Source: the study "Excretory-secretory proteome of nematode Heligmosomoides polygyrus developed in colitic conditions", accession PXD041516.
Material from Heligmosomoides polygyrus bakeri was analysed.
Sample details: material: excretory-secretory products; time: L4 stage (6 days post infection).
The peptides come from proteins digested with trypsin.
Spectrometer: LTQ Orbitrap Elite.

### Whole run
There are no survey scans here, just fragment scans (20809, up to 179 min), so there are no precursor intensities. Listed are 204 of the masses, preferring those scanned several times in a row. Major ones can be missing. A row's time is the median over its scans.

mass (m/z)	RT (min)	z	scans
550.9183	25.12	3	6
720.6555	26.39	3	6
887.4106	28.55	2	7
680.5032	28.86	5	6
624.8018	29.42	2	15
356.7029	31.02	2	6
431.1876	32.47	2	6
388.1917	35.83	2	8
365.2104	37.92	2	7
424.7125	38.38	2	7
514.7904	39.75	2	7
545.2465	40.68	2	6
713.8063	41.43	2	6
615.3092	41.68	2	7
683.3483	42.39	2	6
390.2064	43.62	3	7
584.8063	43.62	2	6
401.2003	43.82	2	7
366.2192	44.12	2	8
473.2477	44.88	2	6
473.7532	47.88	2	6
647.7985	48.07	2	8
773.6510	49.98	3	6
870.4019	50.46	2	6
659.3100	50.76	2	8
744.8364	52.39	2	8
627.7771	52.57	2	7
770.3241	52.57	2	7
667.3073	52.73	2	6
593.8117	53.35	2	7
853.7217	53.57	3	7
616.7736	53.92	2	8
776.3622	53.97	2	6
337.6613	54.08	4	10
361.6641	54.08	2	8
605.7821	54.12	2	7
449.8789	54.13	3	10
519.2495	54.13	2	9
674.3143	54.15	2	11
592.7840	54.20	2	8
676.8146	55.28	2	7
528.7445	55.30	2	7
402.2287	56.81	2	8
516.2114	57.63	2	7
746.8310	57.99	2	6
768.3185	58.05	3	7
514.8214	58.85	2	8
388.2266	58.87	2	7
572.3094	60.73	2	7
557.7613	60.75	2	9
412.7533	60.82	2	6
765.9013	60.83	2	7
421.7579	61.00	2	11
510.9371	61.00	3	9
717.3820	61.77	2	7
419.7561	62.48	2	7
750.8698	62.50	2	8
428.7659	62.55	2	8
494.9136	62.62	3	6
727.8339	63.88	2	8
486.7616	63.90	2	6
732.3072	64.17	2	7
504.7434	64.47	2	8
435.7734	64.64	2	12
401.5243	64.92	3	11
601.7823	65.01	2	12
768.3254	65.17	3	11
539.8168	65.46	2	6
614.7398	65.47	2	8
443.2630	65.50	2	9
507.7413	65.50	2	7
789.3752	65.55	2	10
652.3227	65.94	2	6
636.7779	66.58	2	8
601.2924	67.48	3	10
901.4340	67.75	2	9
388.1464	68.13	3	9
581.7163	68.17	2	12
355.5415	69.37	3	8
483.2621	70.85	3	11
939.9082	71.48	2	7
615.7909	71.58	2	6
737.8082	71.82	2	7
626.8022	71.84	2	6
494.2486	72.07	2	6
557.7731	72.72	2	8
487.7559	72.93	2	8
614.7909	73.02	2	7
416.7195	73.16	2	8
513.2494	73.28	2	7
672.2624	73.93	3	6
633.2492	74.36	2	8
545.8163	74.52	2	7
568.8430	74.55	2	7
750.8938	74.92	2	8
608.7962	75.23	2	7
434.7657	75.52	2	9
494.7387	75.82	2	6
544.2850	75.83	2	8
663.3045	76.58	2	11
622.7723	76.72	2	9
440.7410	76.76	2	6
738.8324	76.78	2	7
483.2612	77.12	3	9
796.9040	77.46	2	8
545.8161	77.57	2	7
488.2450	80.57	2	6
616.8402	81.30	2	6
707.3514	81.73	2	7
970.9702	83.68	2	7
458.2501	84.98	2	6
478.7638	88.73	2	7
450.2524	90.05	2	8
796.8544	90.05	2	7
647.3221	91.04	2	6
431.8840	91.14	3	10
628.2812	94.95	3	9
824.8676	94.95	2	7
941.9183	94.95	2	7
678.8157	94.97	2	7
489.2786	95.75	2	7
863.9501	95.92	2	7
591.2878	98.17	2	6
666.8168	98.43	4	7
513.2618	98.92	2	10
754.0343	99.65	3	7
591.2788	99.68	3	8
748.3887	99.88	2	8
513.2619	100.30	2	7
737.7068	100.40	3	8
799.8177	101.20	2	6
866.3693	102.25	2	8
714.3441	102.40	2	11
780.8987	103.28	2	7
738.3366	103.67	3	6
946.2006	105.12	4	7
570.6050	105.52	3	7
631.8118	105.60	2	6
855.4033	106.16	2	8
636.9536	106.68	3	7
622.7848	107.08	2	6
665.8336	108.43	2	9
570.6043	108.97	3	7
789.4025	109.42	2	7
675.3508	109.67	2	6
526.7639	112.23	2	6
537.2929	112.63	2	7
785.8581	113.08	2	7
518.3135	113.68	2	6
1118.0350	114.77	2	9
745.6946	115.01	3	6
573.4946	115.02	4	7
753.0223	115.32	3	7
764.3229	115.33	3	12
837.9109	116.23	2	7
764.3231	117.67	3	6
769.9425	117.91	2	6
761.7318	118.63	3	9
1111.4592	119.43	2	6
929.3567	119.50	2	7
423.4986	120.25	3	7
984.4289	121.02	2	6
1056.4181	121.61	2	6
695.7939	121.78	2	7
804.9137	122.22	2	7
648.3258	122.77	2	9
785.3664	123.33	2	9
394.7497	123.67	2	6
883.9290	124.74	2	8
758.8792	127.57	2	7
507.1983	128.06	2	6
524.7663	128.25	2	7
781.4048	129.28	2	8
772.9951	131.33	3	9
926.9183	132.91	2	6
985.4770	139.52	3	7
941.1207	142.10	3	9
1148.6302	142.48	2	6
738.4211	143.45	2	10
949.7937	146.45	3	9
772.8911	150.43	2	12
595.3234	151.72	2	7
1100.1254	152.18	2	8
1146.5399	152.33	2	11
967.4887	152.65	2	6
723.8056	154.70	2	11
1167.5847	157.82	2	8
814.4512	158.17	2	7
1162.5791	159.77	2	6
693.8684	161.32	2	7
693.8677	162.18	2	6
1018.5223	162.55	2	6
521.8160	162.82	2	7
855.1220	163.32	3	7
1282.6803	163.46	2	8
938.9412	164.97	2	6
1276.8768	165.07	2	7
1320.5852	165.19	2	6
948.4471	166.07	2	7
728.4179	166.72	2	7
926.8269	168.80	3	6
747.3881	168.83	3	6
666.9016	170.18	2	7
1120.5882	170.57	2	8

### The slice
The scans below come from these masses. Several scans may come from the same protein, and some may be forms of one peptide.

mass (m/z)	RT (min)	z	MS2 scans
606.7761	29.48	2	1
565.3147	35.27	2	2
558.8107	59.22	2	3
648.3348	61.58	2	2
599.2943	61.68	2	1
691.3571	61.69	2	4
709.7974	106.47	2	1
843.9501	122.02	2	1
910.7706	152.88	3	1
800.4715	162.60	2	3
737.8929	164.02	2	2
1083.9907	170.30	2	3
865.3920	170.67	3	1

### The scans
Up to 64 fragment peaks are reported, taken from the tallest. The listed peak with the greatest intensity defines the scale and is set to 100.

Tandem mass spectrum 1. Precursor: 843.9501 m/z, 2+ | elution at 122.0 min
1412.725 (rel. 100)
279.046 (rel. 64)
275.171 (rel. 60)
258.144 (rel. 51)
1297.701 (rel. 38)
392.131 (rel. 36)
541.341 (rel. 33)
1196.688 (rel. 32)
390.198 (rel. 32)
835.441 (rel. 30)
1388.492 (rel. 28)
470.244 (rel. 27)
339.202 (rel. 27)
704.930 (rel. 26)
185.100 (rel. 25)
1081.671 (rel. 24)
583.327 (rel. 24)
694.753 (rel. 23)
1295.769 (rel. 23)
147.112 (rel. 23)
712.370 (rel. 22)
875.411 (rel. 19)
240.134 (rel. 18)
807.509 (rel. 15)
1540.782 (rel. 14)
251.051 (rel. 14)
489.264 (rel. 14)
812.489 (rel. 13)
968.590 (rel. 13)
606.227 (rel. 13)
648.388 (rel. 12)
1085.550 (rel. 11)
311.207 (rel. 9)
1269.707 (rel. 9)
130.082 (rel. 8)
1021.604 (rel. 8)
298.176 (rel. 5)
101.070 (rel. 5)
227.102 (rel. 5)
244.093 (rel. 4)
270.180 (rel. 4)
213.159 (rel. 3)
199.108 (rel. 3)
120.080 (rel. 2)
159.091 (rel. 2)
Leading candidate: C[Methylthio]EIVDIRPLLVDQK (almost certain)
Source protein: SGNH domain-containing protein (HPBE_LOCUS4398, A0A3P7WJ20)
Fragment assignments: b12 1412.725; b2 279.046; y2 275.171; y2-NH3 258.144; b11 1297.701; b3 392.131; y9²⁺ 541.341; y3 390.198; precursor-NH3²⁺ 835.441; y12²⁺ 704.930; y9 1081.671; y11 1295.769; y1 147.112; b7 875.411; b13 1540.782; a2 251.051; y4 489.264; y7 812.489; y8 968.590; b5 606.227; y11²⁺ 648.388; b9 1085.550; a11 1269.707; immonium Q 101.070; int(DQ) 244.093; int(IV) 213.159

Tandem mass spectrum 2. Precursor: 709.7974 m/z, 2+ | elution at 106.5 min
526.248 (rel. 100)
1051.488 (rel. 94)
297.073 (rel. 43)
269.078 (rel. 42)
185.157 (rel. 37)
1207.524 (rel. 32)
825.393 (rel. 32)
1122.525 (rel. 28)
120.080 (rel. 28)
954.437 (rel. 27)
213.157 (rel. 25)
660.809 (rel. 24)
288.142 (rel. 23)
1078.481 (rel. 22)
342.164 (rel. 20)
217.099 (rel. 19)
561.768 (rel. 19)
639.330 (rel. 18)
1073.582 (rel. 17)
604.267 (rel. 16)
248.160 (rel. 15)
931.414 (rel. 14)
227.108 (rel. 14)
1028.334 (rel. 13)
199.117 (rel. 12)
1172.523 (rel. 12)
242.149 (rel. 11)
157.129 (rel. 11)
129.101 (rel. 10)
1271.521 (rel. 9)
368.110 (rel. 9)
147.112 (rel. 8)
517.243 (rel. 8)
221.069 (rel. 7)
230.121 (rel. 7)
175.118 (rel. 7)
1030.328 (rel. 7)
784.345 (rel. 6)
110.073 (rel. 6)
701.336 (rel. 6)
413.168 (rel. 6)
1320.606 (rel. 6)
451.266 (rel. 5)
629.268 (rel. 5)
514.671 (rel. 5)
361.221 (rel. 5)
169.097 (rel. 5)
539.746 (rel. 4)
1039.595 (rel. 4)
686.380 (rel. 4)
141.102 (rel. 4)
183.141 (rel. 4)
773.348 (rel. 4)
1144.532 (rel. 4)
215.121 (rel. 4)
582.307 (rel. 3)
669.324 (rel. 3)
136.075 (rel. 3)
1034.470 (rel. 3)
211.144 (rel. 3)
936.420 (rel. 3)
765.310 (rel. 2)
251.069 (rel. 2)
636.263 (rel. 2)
Leading candidate: FC[Methylthio]APEDAGMYLR (almost certain)
Source protein: Zinc metalloproteinase (HPBE_LOCUS23422, A0A183GL53)
Fragment assignments: y9²⁺ 526.248; y9 1051.488; b2 297.073; a2 269.078; y7 825.393; y10 1122.525; immonium F 120.080; y8 954.437; y10²⁺ 561.768; y5 639.330; y11 1271.521; b3 368.110; y9-H2O²⁺ 517.243; y1 175.118; int(APED) 413.168; y3 451.266; int(AP) 169.097; int(AP-CO) 141.102; y4 582.307; immonium Y 136.075; y9-NH3 1034.470; y8-H2O 936.420; y11²⁺ 636.263

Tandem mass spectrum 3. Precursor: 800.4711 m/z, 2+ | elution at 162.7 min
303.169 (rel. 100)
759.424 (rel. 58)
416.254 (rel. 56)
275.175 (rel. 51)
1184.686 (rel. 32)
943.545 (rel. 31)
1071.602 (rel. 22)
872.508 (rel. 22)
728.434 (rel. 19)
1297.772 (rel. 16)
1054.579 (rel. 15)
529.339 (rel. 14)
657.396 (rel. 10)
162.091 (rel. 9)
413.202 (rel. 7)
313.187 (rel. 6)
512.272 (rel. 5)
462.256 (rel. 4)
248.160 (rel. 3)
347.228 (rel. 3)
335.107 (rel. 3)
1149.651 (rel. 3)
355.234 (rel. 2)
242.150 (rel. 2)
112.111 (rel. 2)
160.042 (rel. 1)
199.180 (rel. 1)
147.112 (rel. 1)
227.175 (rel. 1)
Leading candidate: [Delta:H(2)C(2)]-IYILQALPSLDVTK (highly likely)
Source protein: SGNH domain-containing protein (HPBE_LOCUS4398, A0A3P7WJ20)
Fragment assignments: b2 303.169; y7 759.424; b3 416.254; a2 275.175; y11 1184.686; y9 943.545; y10 1071.602; y8 872.508; b6 728.434; y12 1297.772; y10-NH3 1054.579; b4 529.339; b5 657.396; int(PSLD) 413.202; int(LQA) 313.187; int(PSLDV) 512.272; y4 462.256; y2 248.160; y3 347.228; int(ILQ) 355.234; int(LQ) 242.150; a1 112.111; int(IL-CO) 199.180; y1 147.112; int(IL) 227.175

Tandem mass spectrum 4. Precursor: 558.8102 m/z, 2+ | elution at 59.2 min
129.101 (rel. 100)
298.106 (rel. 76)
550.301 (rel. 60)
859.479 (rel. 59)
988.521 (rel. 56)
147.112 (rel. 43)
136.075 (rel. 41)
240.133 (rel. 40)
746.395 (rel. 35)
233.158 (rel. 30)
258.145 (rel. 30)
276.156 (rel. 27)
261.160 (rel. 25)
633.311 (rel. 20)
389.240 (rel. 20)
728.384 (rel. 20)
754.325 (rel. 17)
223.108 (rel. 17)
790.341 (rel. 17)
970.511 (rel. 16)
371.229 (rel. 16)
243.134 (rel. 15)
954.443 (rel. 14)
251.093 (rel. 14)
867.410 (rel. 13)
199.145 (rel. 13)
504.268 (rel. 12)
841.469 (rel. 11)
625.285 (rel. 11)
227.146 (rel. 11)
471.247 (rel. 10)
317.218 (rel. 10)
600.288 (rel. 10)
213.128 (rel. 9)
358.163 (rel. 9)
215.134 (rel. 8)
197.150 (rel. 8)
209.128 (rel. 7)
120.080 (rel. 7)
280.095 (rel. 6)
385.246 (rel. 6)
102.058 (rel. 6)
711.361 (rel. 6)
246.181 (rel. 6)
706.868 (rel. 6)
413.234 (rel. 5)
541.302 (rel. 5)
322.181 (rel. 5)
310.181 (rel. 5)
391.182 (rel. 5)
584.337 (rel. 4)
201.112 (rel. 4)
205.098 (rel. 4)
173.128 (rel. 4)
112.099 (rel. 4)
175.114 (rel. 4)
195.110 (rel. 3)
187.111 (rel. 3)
Leading candidate: KEIIEDIEK (almost certain)
Source protein: Zinc metalloproteinase (HPBE_LOCUS23422, A0A183GL53)
Fragment assignments: y1-H2O 129.101; precursor-NH3²⁺ 550.301; y7 859.479; y8 988.521; y1 147.112; b2-H2O 240.133; y6 746.395; b2 258.145; y2 276.156; y5 633.311; y3 389.240; b6 728.384; b8 970.511; b3 371.229; int(EI) 243.134; y4 504.268; b7 841.469; int(IIED) 471.247; int(IED) 358.163; b6-NH3 711.361

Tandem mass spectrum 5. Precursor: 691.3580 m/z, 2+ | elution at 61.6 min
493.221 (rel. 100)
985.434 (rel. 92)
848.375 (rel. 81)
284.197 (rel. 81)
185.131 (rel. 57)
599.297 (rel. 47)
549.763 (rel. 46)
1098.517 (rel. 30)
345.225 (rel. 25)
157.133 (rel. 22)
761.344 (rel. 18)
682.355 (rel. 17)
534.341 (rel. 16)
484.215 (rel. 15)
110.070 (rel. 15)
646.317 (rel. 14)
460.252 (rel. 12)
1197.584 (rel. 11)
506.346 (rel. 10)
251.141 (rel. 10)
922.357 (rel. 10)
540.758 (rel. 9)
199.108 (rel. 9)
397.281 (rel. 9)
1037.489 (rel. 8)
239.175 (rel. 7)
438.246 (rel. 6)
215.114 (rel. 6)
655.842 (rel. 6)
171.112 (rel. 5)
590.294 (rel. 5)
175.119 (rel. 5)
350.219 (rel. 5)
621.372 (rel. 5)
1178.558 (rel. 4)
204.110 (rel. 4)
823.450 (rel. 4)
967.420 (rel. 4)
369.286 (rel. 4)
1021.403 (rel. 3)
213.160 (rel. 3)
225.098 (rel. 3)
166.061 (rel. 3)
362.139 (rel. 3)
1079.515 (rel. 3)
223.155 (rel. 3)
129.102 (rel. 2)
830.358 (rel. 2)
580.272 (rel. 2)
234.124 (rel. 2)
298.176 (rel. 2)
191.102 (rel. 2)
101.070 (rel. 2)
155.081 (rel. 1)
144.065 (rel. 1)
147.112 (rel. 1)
Leading candidate: AIVIHSDADDLGR (almost certain)
Source protein: Superoxide dismutase [Cu-Zn] (HPBE_LOCUS20394, A0A183GDQ7)
Fragment assignments: y9²⁺ 493.221; y9 985.434; y8 848.375; b3 284.197; b2 185.131; y11²⁺ 599.297; y10²⁺ 549.763; y10 1098.517; y3 345.225; a2 157.133; y7 761.344; precursor-H2O²⁺ 682.355; b5 534.341; y9-H2O²⁺ 484.215; immonium H 110.070; y6 646.317; y4 460.252; y11 1197.584; a5 506.346; y10-H2O²⁺ 540.758; b4 397.281; b10 1037.489; y2-NH3 215.114; y12²⁺ 655.842; int(LG) 171.112; y11-H2O²⁺ 590.294; y1 175.119; int(VIH) 350.219; b6 621.372; y9-H2O 967.420; a4 369.286; int(IV) 213.160; int(HS) 225.098; y8-H2O 830.358

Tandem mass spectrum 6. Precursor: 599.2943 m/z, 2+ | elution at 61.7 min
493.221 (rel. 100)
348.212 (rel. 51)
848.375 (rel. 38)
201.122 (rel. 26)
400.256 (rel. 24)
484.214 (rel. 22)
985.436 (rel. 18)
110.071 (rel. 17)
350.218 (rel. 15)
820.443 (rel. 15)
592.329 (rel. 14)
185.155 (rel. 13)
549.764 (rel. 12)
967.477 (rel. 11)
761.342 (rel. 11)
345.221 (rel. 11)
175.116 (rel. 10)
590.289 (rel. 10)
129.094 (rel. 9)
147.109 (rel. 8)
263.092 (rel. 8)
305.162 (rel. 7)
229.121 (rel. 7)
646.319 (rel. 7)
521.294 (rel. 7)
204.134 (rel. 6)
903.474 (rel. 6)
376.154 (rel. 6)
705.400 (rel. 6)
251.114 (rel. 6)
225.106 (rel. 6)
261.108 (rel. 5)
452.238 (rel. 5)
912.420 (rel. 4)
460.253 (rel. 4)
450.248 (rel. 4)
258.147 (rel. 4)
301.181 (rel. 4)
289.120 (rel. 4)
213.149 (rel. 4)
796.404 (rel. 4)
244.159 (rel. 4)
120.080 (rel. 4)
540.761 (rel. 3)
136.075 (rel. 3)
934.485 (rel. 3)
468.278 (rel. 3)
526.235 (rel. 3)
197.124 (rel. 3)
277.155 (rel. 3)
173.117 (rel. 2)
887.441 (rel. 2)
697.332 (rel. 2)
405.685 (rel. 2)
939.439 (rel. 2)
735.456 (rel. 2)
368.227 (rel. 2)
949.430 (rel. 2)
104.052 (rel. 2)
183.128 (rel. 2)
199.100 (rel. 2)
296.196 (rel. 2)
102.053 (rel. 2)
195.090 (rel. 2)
Against scan 5, this peptide measures about 184.13 Da lighter. Shared peaks include scan 5's y3, y4, y6, y7, y8, y9, y9²⁺ and y10²⁺. Shifted by that mass: that scan's b5 to 350.218 (b3 here).
Leading candidate: VIHSDADDLGR (almost certain)
Source protein: Superoxide dismutase [Cu-Zn] (HPBE_LOCUS20394, A0A183GDQ7)
Fragment assignments: y9²⁺ 493.221; y8 848.375; y9-H2O²⁺ 484.214; y9 985.436; immonium H 110.071; b3 350.218; y10²⁺ 549.764; y7 761.342; y3 345.221; y1 175.116; precursor-H2O²⁺ 590.289; y6 646.319; y4 460.253; y10-H2O²⁺ 540.761

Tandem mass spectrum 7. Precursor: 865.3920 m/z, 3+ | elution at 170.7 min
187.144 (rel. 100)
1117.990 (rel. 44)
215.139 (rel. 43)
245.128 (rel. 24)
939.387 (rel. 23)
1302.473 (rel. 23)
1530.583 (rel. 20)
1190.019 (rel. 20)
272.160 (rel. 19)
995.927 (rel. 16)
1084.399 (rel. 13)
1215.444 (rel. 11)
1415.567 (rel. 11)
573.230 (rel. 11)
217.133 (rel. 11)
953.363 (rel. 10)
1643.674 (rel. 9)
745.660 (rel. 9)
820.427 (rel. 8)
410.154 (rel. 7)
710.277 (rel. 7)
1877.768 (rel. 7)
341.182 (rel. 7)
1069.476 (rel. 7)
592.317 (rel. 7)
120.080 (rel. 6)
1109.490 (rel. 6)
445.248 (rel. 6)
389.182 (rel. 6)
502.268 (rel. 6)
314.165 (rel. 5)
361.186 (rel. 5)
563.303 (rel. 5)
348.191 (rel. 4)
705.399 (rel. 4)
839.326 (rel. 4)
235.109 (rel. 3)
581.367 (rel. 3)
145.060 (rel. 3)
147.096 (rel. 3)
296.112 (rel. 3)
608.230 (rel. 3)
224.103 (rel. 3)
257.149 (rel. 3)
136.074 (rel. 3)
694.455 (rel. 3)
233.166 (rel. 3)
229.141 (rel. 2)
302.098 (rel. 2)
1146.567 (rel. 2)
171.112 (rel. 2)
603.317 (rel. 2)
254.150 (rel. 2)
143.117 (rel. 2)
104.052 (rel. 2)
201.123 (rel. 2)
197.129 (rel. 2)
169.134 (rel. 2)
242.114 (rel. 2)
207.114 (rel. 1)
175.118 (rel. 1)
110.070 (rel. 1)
Leading candidate: TLGSPFISFIDLSMMNEHYNC[Methylthio]K isolated at M+1 (almost certain)
Source protein: Zinc metalloproteinase (HPBE_LOCUS23422, A0A183GL53)
Fragment assignments: a2 187.144; y18²⁺ 1117.990; b2 215.139; int(PF) 245.128; y15²⁺ 939.387; y10 1302.473; y12 1530.583; y20²⁺ 1190.019; b3 272.160; y16²⁺ 995.927; y8 1084.399; y9 1215.444; y11 1415.567; int(PF-CO) 217.133; y7 953.363; y13 1643.674; y3 410.154; y5 710.277; y15 1877.768; b4-H2O 341.182; y17²⁺ 1069.476; int(PFISF) 592.317; immonium F 120.080; y18-NH3²⁺ 1109.490; int(SPFI) 445.248; int(GSPF) 389.182; int(FIS) 348.191; int(PFISFI) 705.399; y6 839.326; int(SF) 235.109; int(GS) 145.060; y2 296.112; y9²⁺ 608.230; int(GSP-H2O) 224.103; immonium Y 136.074; int(LG) 171.112; b6 603.317; b3-H2O 254.150; int(LG-CO) 143.117; immonium M 104.052; int(IS) 201.123; b2-H2O 197.129; int(GSP) 242.114; int(SF-CO) 207.114; immonium H 110.070

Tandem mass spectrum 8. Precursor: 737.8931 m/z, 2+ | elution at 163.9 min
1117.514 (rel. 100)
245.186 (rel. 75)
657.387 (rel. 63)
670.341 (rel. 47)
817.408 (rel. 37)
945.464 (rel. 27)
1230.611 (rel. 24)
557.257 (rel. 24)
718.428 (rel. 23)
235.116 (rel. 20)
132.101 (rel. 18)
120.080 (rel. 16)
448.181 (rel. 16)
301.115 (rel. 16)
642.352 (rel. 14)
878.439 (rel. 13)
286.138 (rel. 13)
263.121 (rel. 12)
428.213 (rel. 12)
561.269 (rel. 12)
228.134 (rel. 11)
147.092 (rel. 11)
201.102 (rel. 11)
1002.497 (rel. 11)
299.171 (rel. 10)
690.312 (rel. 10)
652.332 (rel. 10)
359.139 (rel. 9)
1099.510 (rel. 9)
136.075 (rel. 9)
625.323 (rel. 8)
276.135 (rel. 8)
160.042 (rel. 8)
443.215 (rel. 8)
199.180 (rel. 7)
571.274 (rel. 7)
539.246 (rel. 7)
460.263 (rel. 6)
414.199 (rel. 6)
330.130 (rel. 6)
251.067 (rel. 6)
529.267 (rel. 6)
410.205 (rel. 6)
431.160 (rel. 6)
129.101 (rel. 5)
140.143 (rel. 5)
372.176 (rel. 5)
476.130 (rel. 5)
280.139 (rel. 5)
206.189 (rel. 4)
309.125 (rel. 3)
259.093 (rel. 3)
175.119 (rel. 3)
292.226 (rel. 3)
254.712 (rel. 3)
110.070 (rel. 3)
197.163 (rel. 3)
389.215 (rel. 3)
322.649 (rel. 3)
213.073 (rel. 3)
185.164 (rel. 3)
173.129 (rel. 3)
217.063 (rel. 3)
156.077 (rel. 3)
Leading candidate: AGVAEELFQGDILL (almost certain)
Source protein: a variant or close relative of Zinc metalloproteinase (HPBE_LOCUS23422, A0A183GL53)
Fragment assignments: b11 1117.514; y2 245.186; b7 670.341; b8 817.408; b9 945.464; b12 1230.611; b6 557.257; y1 132.101; immonium F 120.080; int(FQGD) 448.181; int(QGD) 301.115; int(GDI) 286.138; b5 428.213; b3 228.134; b10 1002.497; b4 299.171; b7-H2O 652.332; b11-H2O 1099.510; int(FQ) 276.135; int(AEEL) 443.215; b6-H2O 539.246; int(QGDI) 414.199; int(AEE) 330.130; b5-H2O 410.205; int(EEL) 372.176; int(EE) 259.093; int(LFQ) 389.215

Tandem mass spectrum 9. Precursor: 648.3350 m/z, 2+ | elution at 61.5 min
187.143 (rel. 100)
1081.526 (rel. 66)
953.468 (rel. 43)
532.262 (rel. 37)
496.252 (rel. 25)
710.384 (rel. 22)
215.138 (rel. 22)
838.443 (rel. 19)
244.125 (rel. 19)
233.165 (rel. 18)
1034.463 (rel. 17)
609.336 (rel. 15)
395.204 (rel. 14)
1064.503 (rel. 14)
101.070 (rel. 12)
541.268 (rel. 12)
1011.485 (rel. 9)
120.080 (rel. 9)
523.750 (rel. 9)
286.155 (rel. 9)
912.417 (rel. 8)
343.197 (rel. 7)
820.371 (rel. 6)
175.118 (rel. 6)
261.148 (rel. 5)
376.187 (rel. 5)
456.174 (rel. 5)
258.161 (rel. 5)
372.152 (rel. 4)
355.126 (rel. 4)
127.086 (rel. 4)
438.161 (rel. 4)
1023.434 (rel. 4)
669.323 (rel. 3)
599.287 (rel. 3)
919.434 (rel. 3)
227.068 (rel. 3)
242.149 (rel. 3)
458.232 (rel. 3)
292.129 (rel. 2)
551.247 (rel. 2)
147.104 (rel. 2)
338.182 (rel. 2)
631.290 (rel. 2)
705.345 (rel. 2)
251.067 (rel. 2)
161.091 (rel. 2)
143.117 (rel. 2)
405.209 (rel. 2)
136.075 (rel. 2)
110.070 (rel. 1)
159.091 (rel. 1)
Leading candidate: TIQDQTLTGYR (almost certain)
Source protein: Zinc metalloproteinase (HPBE_LOCUS23422, A0A183GL53)
Fragment assignments: a2 187.143; y9 1081.526; y8 953.468; y9-H2O²⁺ 532.262; y4 496.252; y6 710.384; b2 215.138; y7 838.443; y5 609.336; y3 395.204; y9-NH3 1064.503; immonium Q 101.070; y9²⁺ 541.268; b3 343.197; y1 175.118; int(QDQ) 372.152; b6-H2O 669.323; int(IQ) 242.149; y2 338.182; immonium Y 136.075
Probable co-eluting peptide: FIDVDAEQTEK (2+, m/z 647.81): b3 376.187; y6 705.345; y7 820.371; y8 919.434; y9 1034.463

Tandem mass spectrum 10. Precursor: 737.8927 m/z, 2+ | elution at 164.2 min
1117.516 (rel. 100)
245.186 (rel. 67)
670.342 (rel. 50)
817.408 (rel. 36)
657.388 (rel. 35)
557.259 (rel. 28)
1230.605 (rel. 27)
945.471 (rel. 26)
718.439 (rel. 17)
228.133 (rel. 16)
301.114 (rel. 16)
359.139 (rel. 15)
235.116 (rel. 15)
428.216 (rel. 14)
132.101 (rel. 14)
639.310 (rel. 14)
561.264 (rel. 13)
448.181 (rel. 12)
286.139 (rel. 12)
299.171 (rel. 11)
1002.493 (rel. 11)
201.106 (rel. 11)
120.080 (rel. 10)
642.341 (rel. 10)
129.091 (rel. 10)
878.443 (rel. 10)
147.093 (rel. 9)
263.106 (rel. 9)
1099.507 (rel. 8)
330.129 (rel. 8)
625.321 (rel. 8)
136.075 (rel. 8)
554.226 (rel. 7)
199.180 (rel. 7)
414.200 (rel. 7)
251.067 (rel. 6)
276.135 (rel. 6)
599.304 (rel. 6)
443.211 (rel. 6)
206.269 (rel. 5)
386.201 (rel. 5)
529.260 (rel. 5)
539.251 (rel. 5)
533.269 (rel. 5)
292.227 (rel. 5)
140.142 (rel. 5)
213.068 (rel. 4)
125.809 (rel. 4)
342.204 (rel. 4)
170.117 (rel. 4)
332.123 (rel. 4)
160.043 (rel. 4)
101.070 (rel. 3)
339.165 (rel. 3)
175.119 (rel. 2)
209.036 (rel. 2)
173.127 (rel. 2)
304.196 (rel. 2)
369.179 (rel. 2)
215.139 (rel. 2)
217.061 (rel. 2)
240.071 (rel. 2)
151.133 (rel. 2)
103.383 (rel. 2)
The same precursor as scan 8 and at about the same time. The peaks in common include scan 8's b7, b8, b9, b10, b11, b12, y1 and y2.
Leading candidate: AGVAEELFQGDILL (almost certain)
Source protein: a variant or close relative of Zinc metalloproteinase (HPBE_LOCUS23422, A0A183GL53)
Fragment assignments: b11 1117.516; y2 245.186; b7 670.342; b8 817.408; b6 557.259; b12 1230.605; b9 945.471; b3 228.133; int(QGD) 301.114; b5 428.216; y1 132.101; int(FQGD) 448.181; int(GDI) 286.139; b4 299.171; b10 1002.493; immonium F 120.080; b11-H2O 1099.507; int(AEE) 330.129; int(QGDI) 414.200; int(FQ) 276.135; int(AEEL) 443.211; a6 529.260; b6-H2O 539.251; int(DIL) 342.204; a2 101.070

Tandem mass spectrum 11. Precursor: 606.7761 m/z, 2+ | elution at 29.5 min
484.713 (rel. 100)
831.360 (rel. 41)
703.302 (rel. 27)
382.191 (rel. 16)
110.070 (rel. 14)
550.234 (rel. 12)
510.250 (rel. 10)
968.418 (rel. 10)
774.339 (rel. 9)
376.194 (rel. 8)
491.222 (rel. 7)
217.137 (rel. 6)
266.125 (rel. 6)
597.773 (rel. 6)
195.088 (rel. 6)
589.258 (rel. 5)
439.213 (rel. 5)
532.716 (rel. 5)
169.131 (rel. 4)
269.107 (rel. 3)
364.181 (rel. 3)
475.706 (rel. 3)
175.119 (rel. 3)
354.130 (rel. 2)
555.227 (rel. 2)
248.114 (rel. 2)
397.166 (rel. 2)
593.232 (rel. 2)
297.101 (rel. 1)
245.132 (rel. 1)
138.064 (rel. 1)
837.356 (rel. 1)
Leading candidate: LMHGAPDDSNR (almost certain)
Source protein: Superoxide dismutase [Cu-Zn] (HPBE_LOCUS20394, A0A183GDQ7)
Fragment assignments: y9²⁺ 484.713; y8 831.360; y6 703.302; b3 382.191; immonium H 110.070; y10²⁺ 550.234; b5 510.250; y9 968.418; y7 774.339; y3 376.194; y4 491.222; a2 217.137; int(HGA) 266.125; precursor-H2O²⁺ 597.773; int(HG) 195.088; b4 439.213; int(MH) 269.107; b3-H2O 364.181; y9-H2O²⁺ 475.706; y1 175.119; int(MHGA) 397.166; b2 245.132; b8 837.356

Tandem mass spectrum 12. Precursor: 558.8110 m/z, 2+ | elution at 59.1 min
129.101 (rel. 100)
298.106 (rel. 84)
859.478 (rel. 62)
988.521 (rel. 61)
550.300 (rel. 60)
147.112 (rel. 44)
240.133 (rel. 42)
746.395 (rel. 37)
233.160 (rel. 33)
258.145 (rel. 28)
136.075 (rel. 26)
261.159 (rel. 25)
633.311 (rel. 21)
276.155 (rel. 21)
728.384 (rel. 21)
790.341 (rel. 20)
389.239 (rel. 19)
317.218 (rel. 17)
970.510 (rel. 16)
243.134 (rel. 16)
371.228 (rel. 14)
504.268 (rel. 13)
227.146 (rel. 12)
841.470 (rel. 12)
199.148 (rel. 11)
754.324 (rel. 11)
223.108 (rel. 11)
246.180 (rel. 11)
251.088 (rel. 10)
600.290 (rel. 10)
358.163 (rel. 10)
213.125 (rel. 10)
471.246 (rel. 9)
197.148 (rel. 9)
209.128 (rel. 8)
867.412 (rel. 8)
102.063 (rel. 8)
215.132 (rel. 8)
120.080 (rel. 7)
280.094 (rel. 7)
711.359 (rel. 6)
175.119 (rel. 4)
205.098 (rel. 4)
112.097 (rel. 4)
The same precursor as scan 4 and at about the same time. The peaks in common include that scan's y1, y2, y3, y4, y5, y6, y7 and y8.
Leading candidate: KEIIEDIEK (almost certain)
Source protein: Zinc metalloproteinase (HPBE_LOCUS23422, A0A183GL53)
Fragment assignments: y1-H2O 129.101; y7 859.478; y8 988.521; precursor-NH3²⁺ 550.300; y1 147.112; b2-H2O 240.133; y6 746.395; b2 258.145; y5 633.311; y2 276.155; b6 728.384; y3 389.239; b8 970.510; int(EI) 243.134; b3 371.228; y4 504.268; b7 841.470; int(IED) 358.163; int(IIED) 471.246; b6-NH3 711.359

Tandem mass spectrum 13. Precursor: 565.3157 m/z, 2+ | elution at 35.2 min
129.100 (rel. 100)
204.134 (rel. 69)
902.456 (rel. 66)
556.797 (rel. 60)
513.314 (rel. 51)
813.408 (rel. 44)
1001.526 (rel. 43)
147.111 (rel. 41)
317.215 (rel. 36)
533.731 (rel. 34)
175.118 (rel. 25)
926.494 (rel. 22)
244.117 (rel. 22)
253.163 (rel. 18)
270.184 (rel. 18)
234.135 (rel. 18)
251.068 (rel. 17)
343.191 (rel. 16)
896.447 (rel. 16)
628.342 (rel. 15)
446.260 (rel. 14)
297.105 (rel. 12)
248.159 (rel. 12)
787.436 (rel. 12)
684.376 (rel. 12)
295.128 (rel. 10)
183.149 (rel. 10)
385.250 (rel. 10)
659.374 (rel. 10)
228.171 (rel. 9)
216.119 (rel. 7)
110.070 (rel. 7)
Leading candidate: KVDQNVEIGK (almost certain)
Source protein: Phosphoglycerate kinase (HPBE_LOCUS20431, A0A183GDT5)
Fragment assignments: y1-H2O 129.100; y2 204.134; y8 902.456; precursor-NH3²⁺ 556.797; b7 813.408; y9 1001.526; y1 147.111; y3 317.215; b8 926.494; b3 343.191; y4 446.260; y7 787.436; b6 684.376; y6 659.374; b2 228.171

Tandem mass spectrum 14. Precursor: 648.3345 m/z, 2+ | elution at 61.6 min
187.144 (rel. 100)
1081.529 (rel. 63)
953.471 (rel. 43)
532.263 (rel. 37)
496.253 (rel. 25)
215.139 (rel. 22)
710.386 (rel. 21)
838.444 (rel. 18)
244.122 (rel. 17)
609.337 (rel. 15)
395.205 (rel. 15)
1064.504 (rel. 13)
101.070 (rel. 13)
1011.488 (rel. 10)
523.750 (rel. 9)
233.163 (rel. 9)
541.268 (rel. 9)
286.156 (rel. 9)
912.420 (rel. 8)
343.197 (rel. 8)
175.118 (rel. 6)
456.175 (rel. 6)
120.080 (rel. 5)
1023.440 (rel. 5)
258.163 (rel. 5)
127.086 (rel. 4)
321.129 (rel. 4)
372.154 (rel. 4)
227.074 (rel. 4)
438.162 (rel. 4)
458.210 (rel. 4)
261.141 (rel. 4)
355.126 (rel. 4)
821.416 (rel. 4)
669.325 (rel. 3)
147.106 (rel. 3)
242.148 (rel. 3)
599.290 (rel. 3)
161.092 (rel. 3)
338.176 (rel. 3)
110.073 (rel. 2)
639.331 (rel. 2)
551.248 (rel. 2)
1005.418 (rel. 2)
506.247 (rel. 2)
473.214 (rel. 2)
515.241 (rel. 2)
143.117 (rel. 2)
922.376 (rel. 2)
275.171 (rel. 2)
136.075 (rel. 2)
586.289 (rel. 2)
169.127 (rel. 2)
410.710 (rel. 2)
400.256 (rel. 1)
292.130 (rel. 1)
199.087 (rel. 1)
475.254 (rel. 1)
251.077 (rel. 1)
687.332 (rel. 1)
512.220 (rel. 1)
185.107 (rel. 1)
The same precursor as scan 9 and at about the same time. Recurring here: that scan's y3, y4, y5, y6, y7, y8, y9 and y9²⁺.
Leading candidate: TIQDQTLTGYR (almost certain)
Source protein: Zinc metalloproteinase (HPBE_LOCUS23422, A0A183GL53)
Fragment assignments: a2 187.144; y9 1081.529; y8 953.471; y9-H2O²⁺ 532.263; y4 496.253; b2 215.139; y6 710.386; y7 838.444; y5 609.337; y3 395.205; y9-NH3 1064.504; immonium Q 101.070; y9²⁺ 541.268; b3 343.197; y1 175.118; int(QDQ) 372.154; y7-NH3 821.416; b6-H2O 669.325; int(IQ) 242.148; precursor-H2O²⁺ 639.331; immonium Y 136.075; b5 586.289; b6 687.332

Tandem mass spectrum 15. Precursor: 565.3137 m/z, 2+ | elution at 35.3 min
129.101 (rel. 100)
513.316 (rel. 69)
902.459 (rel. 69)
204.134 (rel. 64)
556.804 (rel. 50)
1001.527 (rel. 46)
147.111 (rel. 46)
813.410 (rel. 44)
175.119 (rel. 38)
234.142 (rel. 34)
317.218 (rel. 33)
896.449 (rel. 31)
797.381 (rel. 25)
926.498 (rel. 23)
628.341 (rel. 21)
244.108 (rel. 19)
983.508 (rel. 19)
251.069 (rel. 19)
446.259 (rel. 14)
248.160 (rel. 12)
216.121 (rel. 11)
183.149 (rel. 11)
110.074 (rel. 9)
The same precursor as scan 13 and at about the same time. The peaks in common include that scan's b7, b8, y1, y2, y3, y4, y8 and y9.
Leading candidate: KVDQNVEIGK (almost certain)
Source protein: Phosphoglycerate kinase (HPBE_LOCUS20431, A0A183GDT5)
Fragment assignments: y1-H2O 129.101; y8 902.459; y2 204.134; precursor-NH3²⁺ 556.804; y9 1001.527; y1 147.111; b7 813.410; y3 317.218; b8 926.498; b9 983.508; y4 446.259

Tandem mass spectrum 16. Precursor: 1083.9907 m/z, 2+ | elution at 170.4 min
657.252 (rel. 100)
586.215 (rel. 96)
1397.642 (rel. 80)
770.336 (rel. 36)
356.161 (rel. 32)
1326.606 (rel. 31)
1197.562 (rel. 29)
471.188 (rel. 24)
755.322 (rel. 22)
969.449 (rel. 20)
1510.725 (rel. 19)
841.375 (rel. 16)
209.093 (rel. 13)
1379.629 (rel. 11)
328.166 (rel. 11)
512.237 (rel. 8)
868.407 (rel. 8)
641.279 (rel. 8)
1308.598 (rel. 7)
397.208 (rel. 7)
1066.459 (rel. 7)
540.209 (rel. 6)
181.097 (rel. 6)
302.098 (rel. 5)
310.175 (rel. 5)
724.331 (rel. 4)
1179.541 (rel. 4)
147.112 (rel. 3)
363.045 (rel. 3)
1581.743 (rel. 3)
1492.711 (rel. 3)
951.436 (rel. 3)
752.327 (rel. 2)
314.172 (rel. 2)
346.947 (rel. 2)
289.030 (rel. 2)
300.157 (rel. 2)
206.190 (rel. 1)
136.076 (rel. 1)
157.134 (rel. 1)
Leading candidate: unassigned

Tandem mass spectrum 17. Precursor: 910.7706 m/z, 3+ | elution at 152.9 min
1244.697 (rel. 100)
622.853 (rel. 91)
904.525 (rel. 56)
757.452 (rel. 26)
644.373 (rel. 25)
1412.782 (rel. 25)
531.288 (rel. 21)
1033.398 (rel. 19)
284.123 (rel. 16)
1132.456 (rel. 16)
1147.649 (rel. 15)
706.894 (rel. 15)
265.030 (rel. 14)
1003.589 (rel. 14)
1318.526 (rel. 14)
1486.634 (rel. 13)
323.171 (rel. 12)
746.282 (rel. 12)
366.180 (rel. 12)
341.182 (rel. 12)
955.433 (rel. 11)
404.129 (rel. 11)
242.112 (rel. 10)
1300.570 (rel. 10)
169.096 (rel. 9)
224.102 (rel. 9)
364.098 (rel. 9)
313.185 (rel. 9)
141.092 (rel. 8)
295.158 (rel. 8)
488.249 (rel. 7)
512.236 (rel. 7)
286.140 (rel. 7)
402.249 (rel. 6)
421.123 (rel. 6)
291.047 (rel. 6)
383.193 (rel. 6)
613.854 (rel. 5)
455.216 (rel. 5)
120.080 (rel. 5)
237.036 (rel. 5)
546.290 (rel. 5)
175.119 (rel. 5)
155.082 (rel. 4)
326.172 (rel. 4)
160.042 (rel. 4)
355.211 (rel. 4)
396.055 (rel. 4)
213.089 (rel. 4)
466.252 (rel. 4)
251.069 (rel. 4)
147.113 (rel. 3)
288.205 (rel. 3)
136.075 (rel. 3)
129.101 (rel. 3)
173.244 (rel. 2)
Leading candidate: DC[Methylthio]VGPEVESAVADPAPGSVFLLENLR (highly likely)
Source protein: Phosphoglycerate kinase (HPBE_LOCUS20431, A0A183GDT5)
Fragment assignments: y11 1244.697; y11²⁺ 622.853; y7 904.525; y6 757.452; y5 644.373; y13 1412.782; y4 531.288; b10 1033.398; int(GPE) 284.123; b11 1132.456; y10 1147.649; y13²⁺ 706.894; b2 265.030; y8 1003.589; b13 1318.526; b15 1486.634; int(PAPG) 323.171; b7 746.282; int(PGSV) 341.182; int(PGS) 242.112; int(PA) 169.096; int(PGS-H2O) 224.102; b3 364.098; int(PGSVF) 488.249; int(VAD) 286.140; y3 402.249; b4 421.123; int(VGPE) 383.193; y11-H2O²⁺ 613.854; int(PEVE) 455.216; immonium F 120.080; a2 237.036; y1 175.119; int(GP) 155.082; int(PEV) 326.172; y2 288.205

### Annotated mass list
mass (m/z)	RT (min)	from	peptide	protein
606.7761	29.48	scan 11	LMHGAPDDSNR	Superoxide dismutase [Cu-Zn] (A0A183GDQ7)
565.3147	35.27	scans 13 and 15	KVDQNVEIGK	Phosphoglycerate kinase (A0A183GDT5)
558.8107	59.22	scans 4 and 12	KEIIEDIEK	Zinc metalloproteinase (A0A183GL53)
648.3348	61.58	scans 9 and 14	TIQDQTLTGYR	Zinc metalloproteinase (A0A183GL53)
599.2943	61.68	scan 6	VIHSDADDLGR	Superoxide dismutase [Cu-Zn] (A0A183GDQ7)
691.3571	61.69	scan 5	AIVIHSDADDLGR	Superoxide dismutase [Cu-Zn] (A0A183GDQ7)
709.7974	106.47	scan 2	FC[Methylthio]APEDAGMYLR	Zinc metalloproteinase (A0A183GL53)
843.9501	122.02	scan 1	C[Methylthio]EIVDIRPLLVDQK	SGNH domain-containing protein (A0A3P7WJ20)
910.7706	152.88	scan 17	DC[Methylthio]VGPEVESAVADPAPGSVFLLENLR	Phosphoglycerate kinase (A0A183GDT5)
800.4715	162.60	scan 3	[Delta:H(2)C(2)]-IYILQALPSLDVTK	SGNH domain-containing protein (A0A3P7WJ20)
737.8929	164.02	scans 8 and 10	AGVAEELFQGDILL	a variant or close relative of Zinc metalloproteinase (A0A183GL53)
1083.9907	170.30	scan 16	unknown	-
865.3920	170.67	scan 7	TLGSPFISFIDLSMMNEHYNC[Methylthio]K isolated at M+1	Zinc metalloproteinase (A0A183GL53)

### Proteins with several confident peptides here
- Scans 1 and 3: 2 peptides of SGNH domain-containing protein (HPBE_LOCUS4398, A0A3P7WJ20). These scans cover residues 214-227 and 266-279 of its 324 residues.
- Scans 2, 4, 7, 8, 9, 10, 12 and 14: 5 peptides of Zinc metalloproteinase (HPBE_LOCUS23422, A0A183GL53) or of its close relatives.
- Scans 5, 6 and 11: 3 peptides of Superoxide dismutase [Cu-Zn] (HPBE_LOCUS20394, A0A183GDQ7). These scans cover residues 96-106 and 143-155 of its 229 residues.
- Scans 13, 15 and 17: 2 peptides of Phosphoglycerate kinase (HPBE_LOCUS20431, A0A183GDT5). These scans cover residues 96-121 and 244-253 of its 415 residues.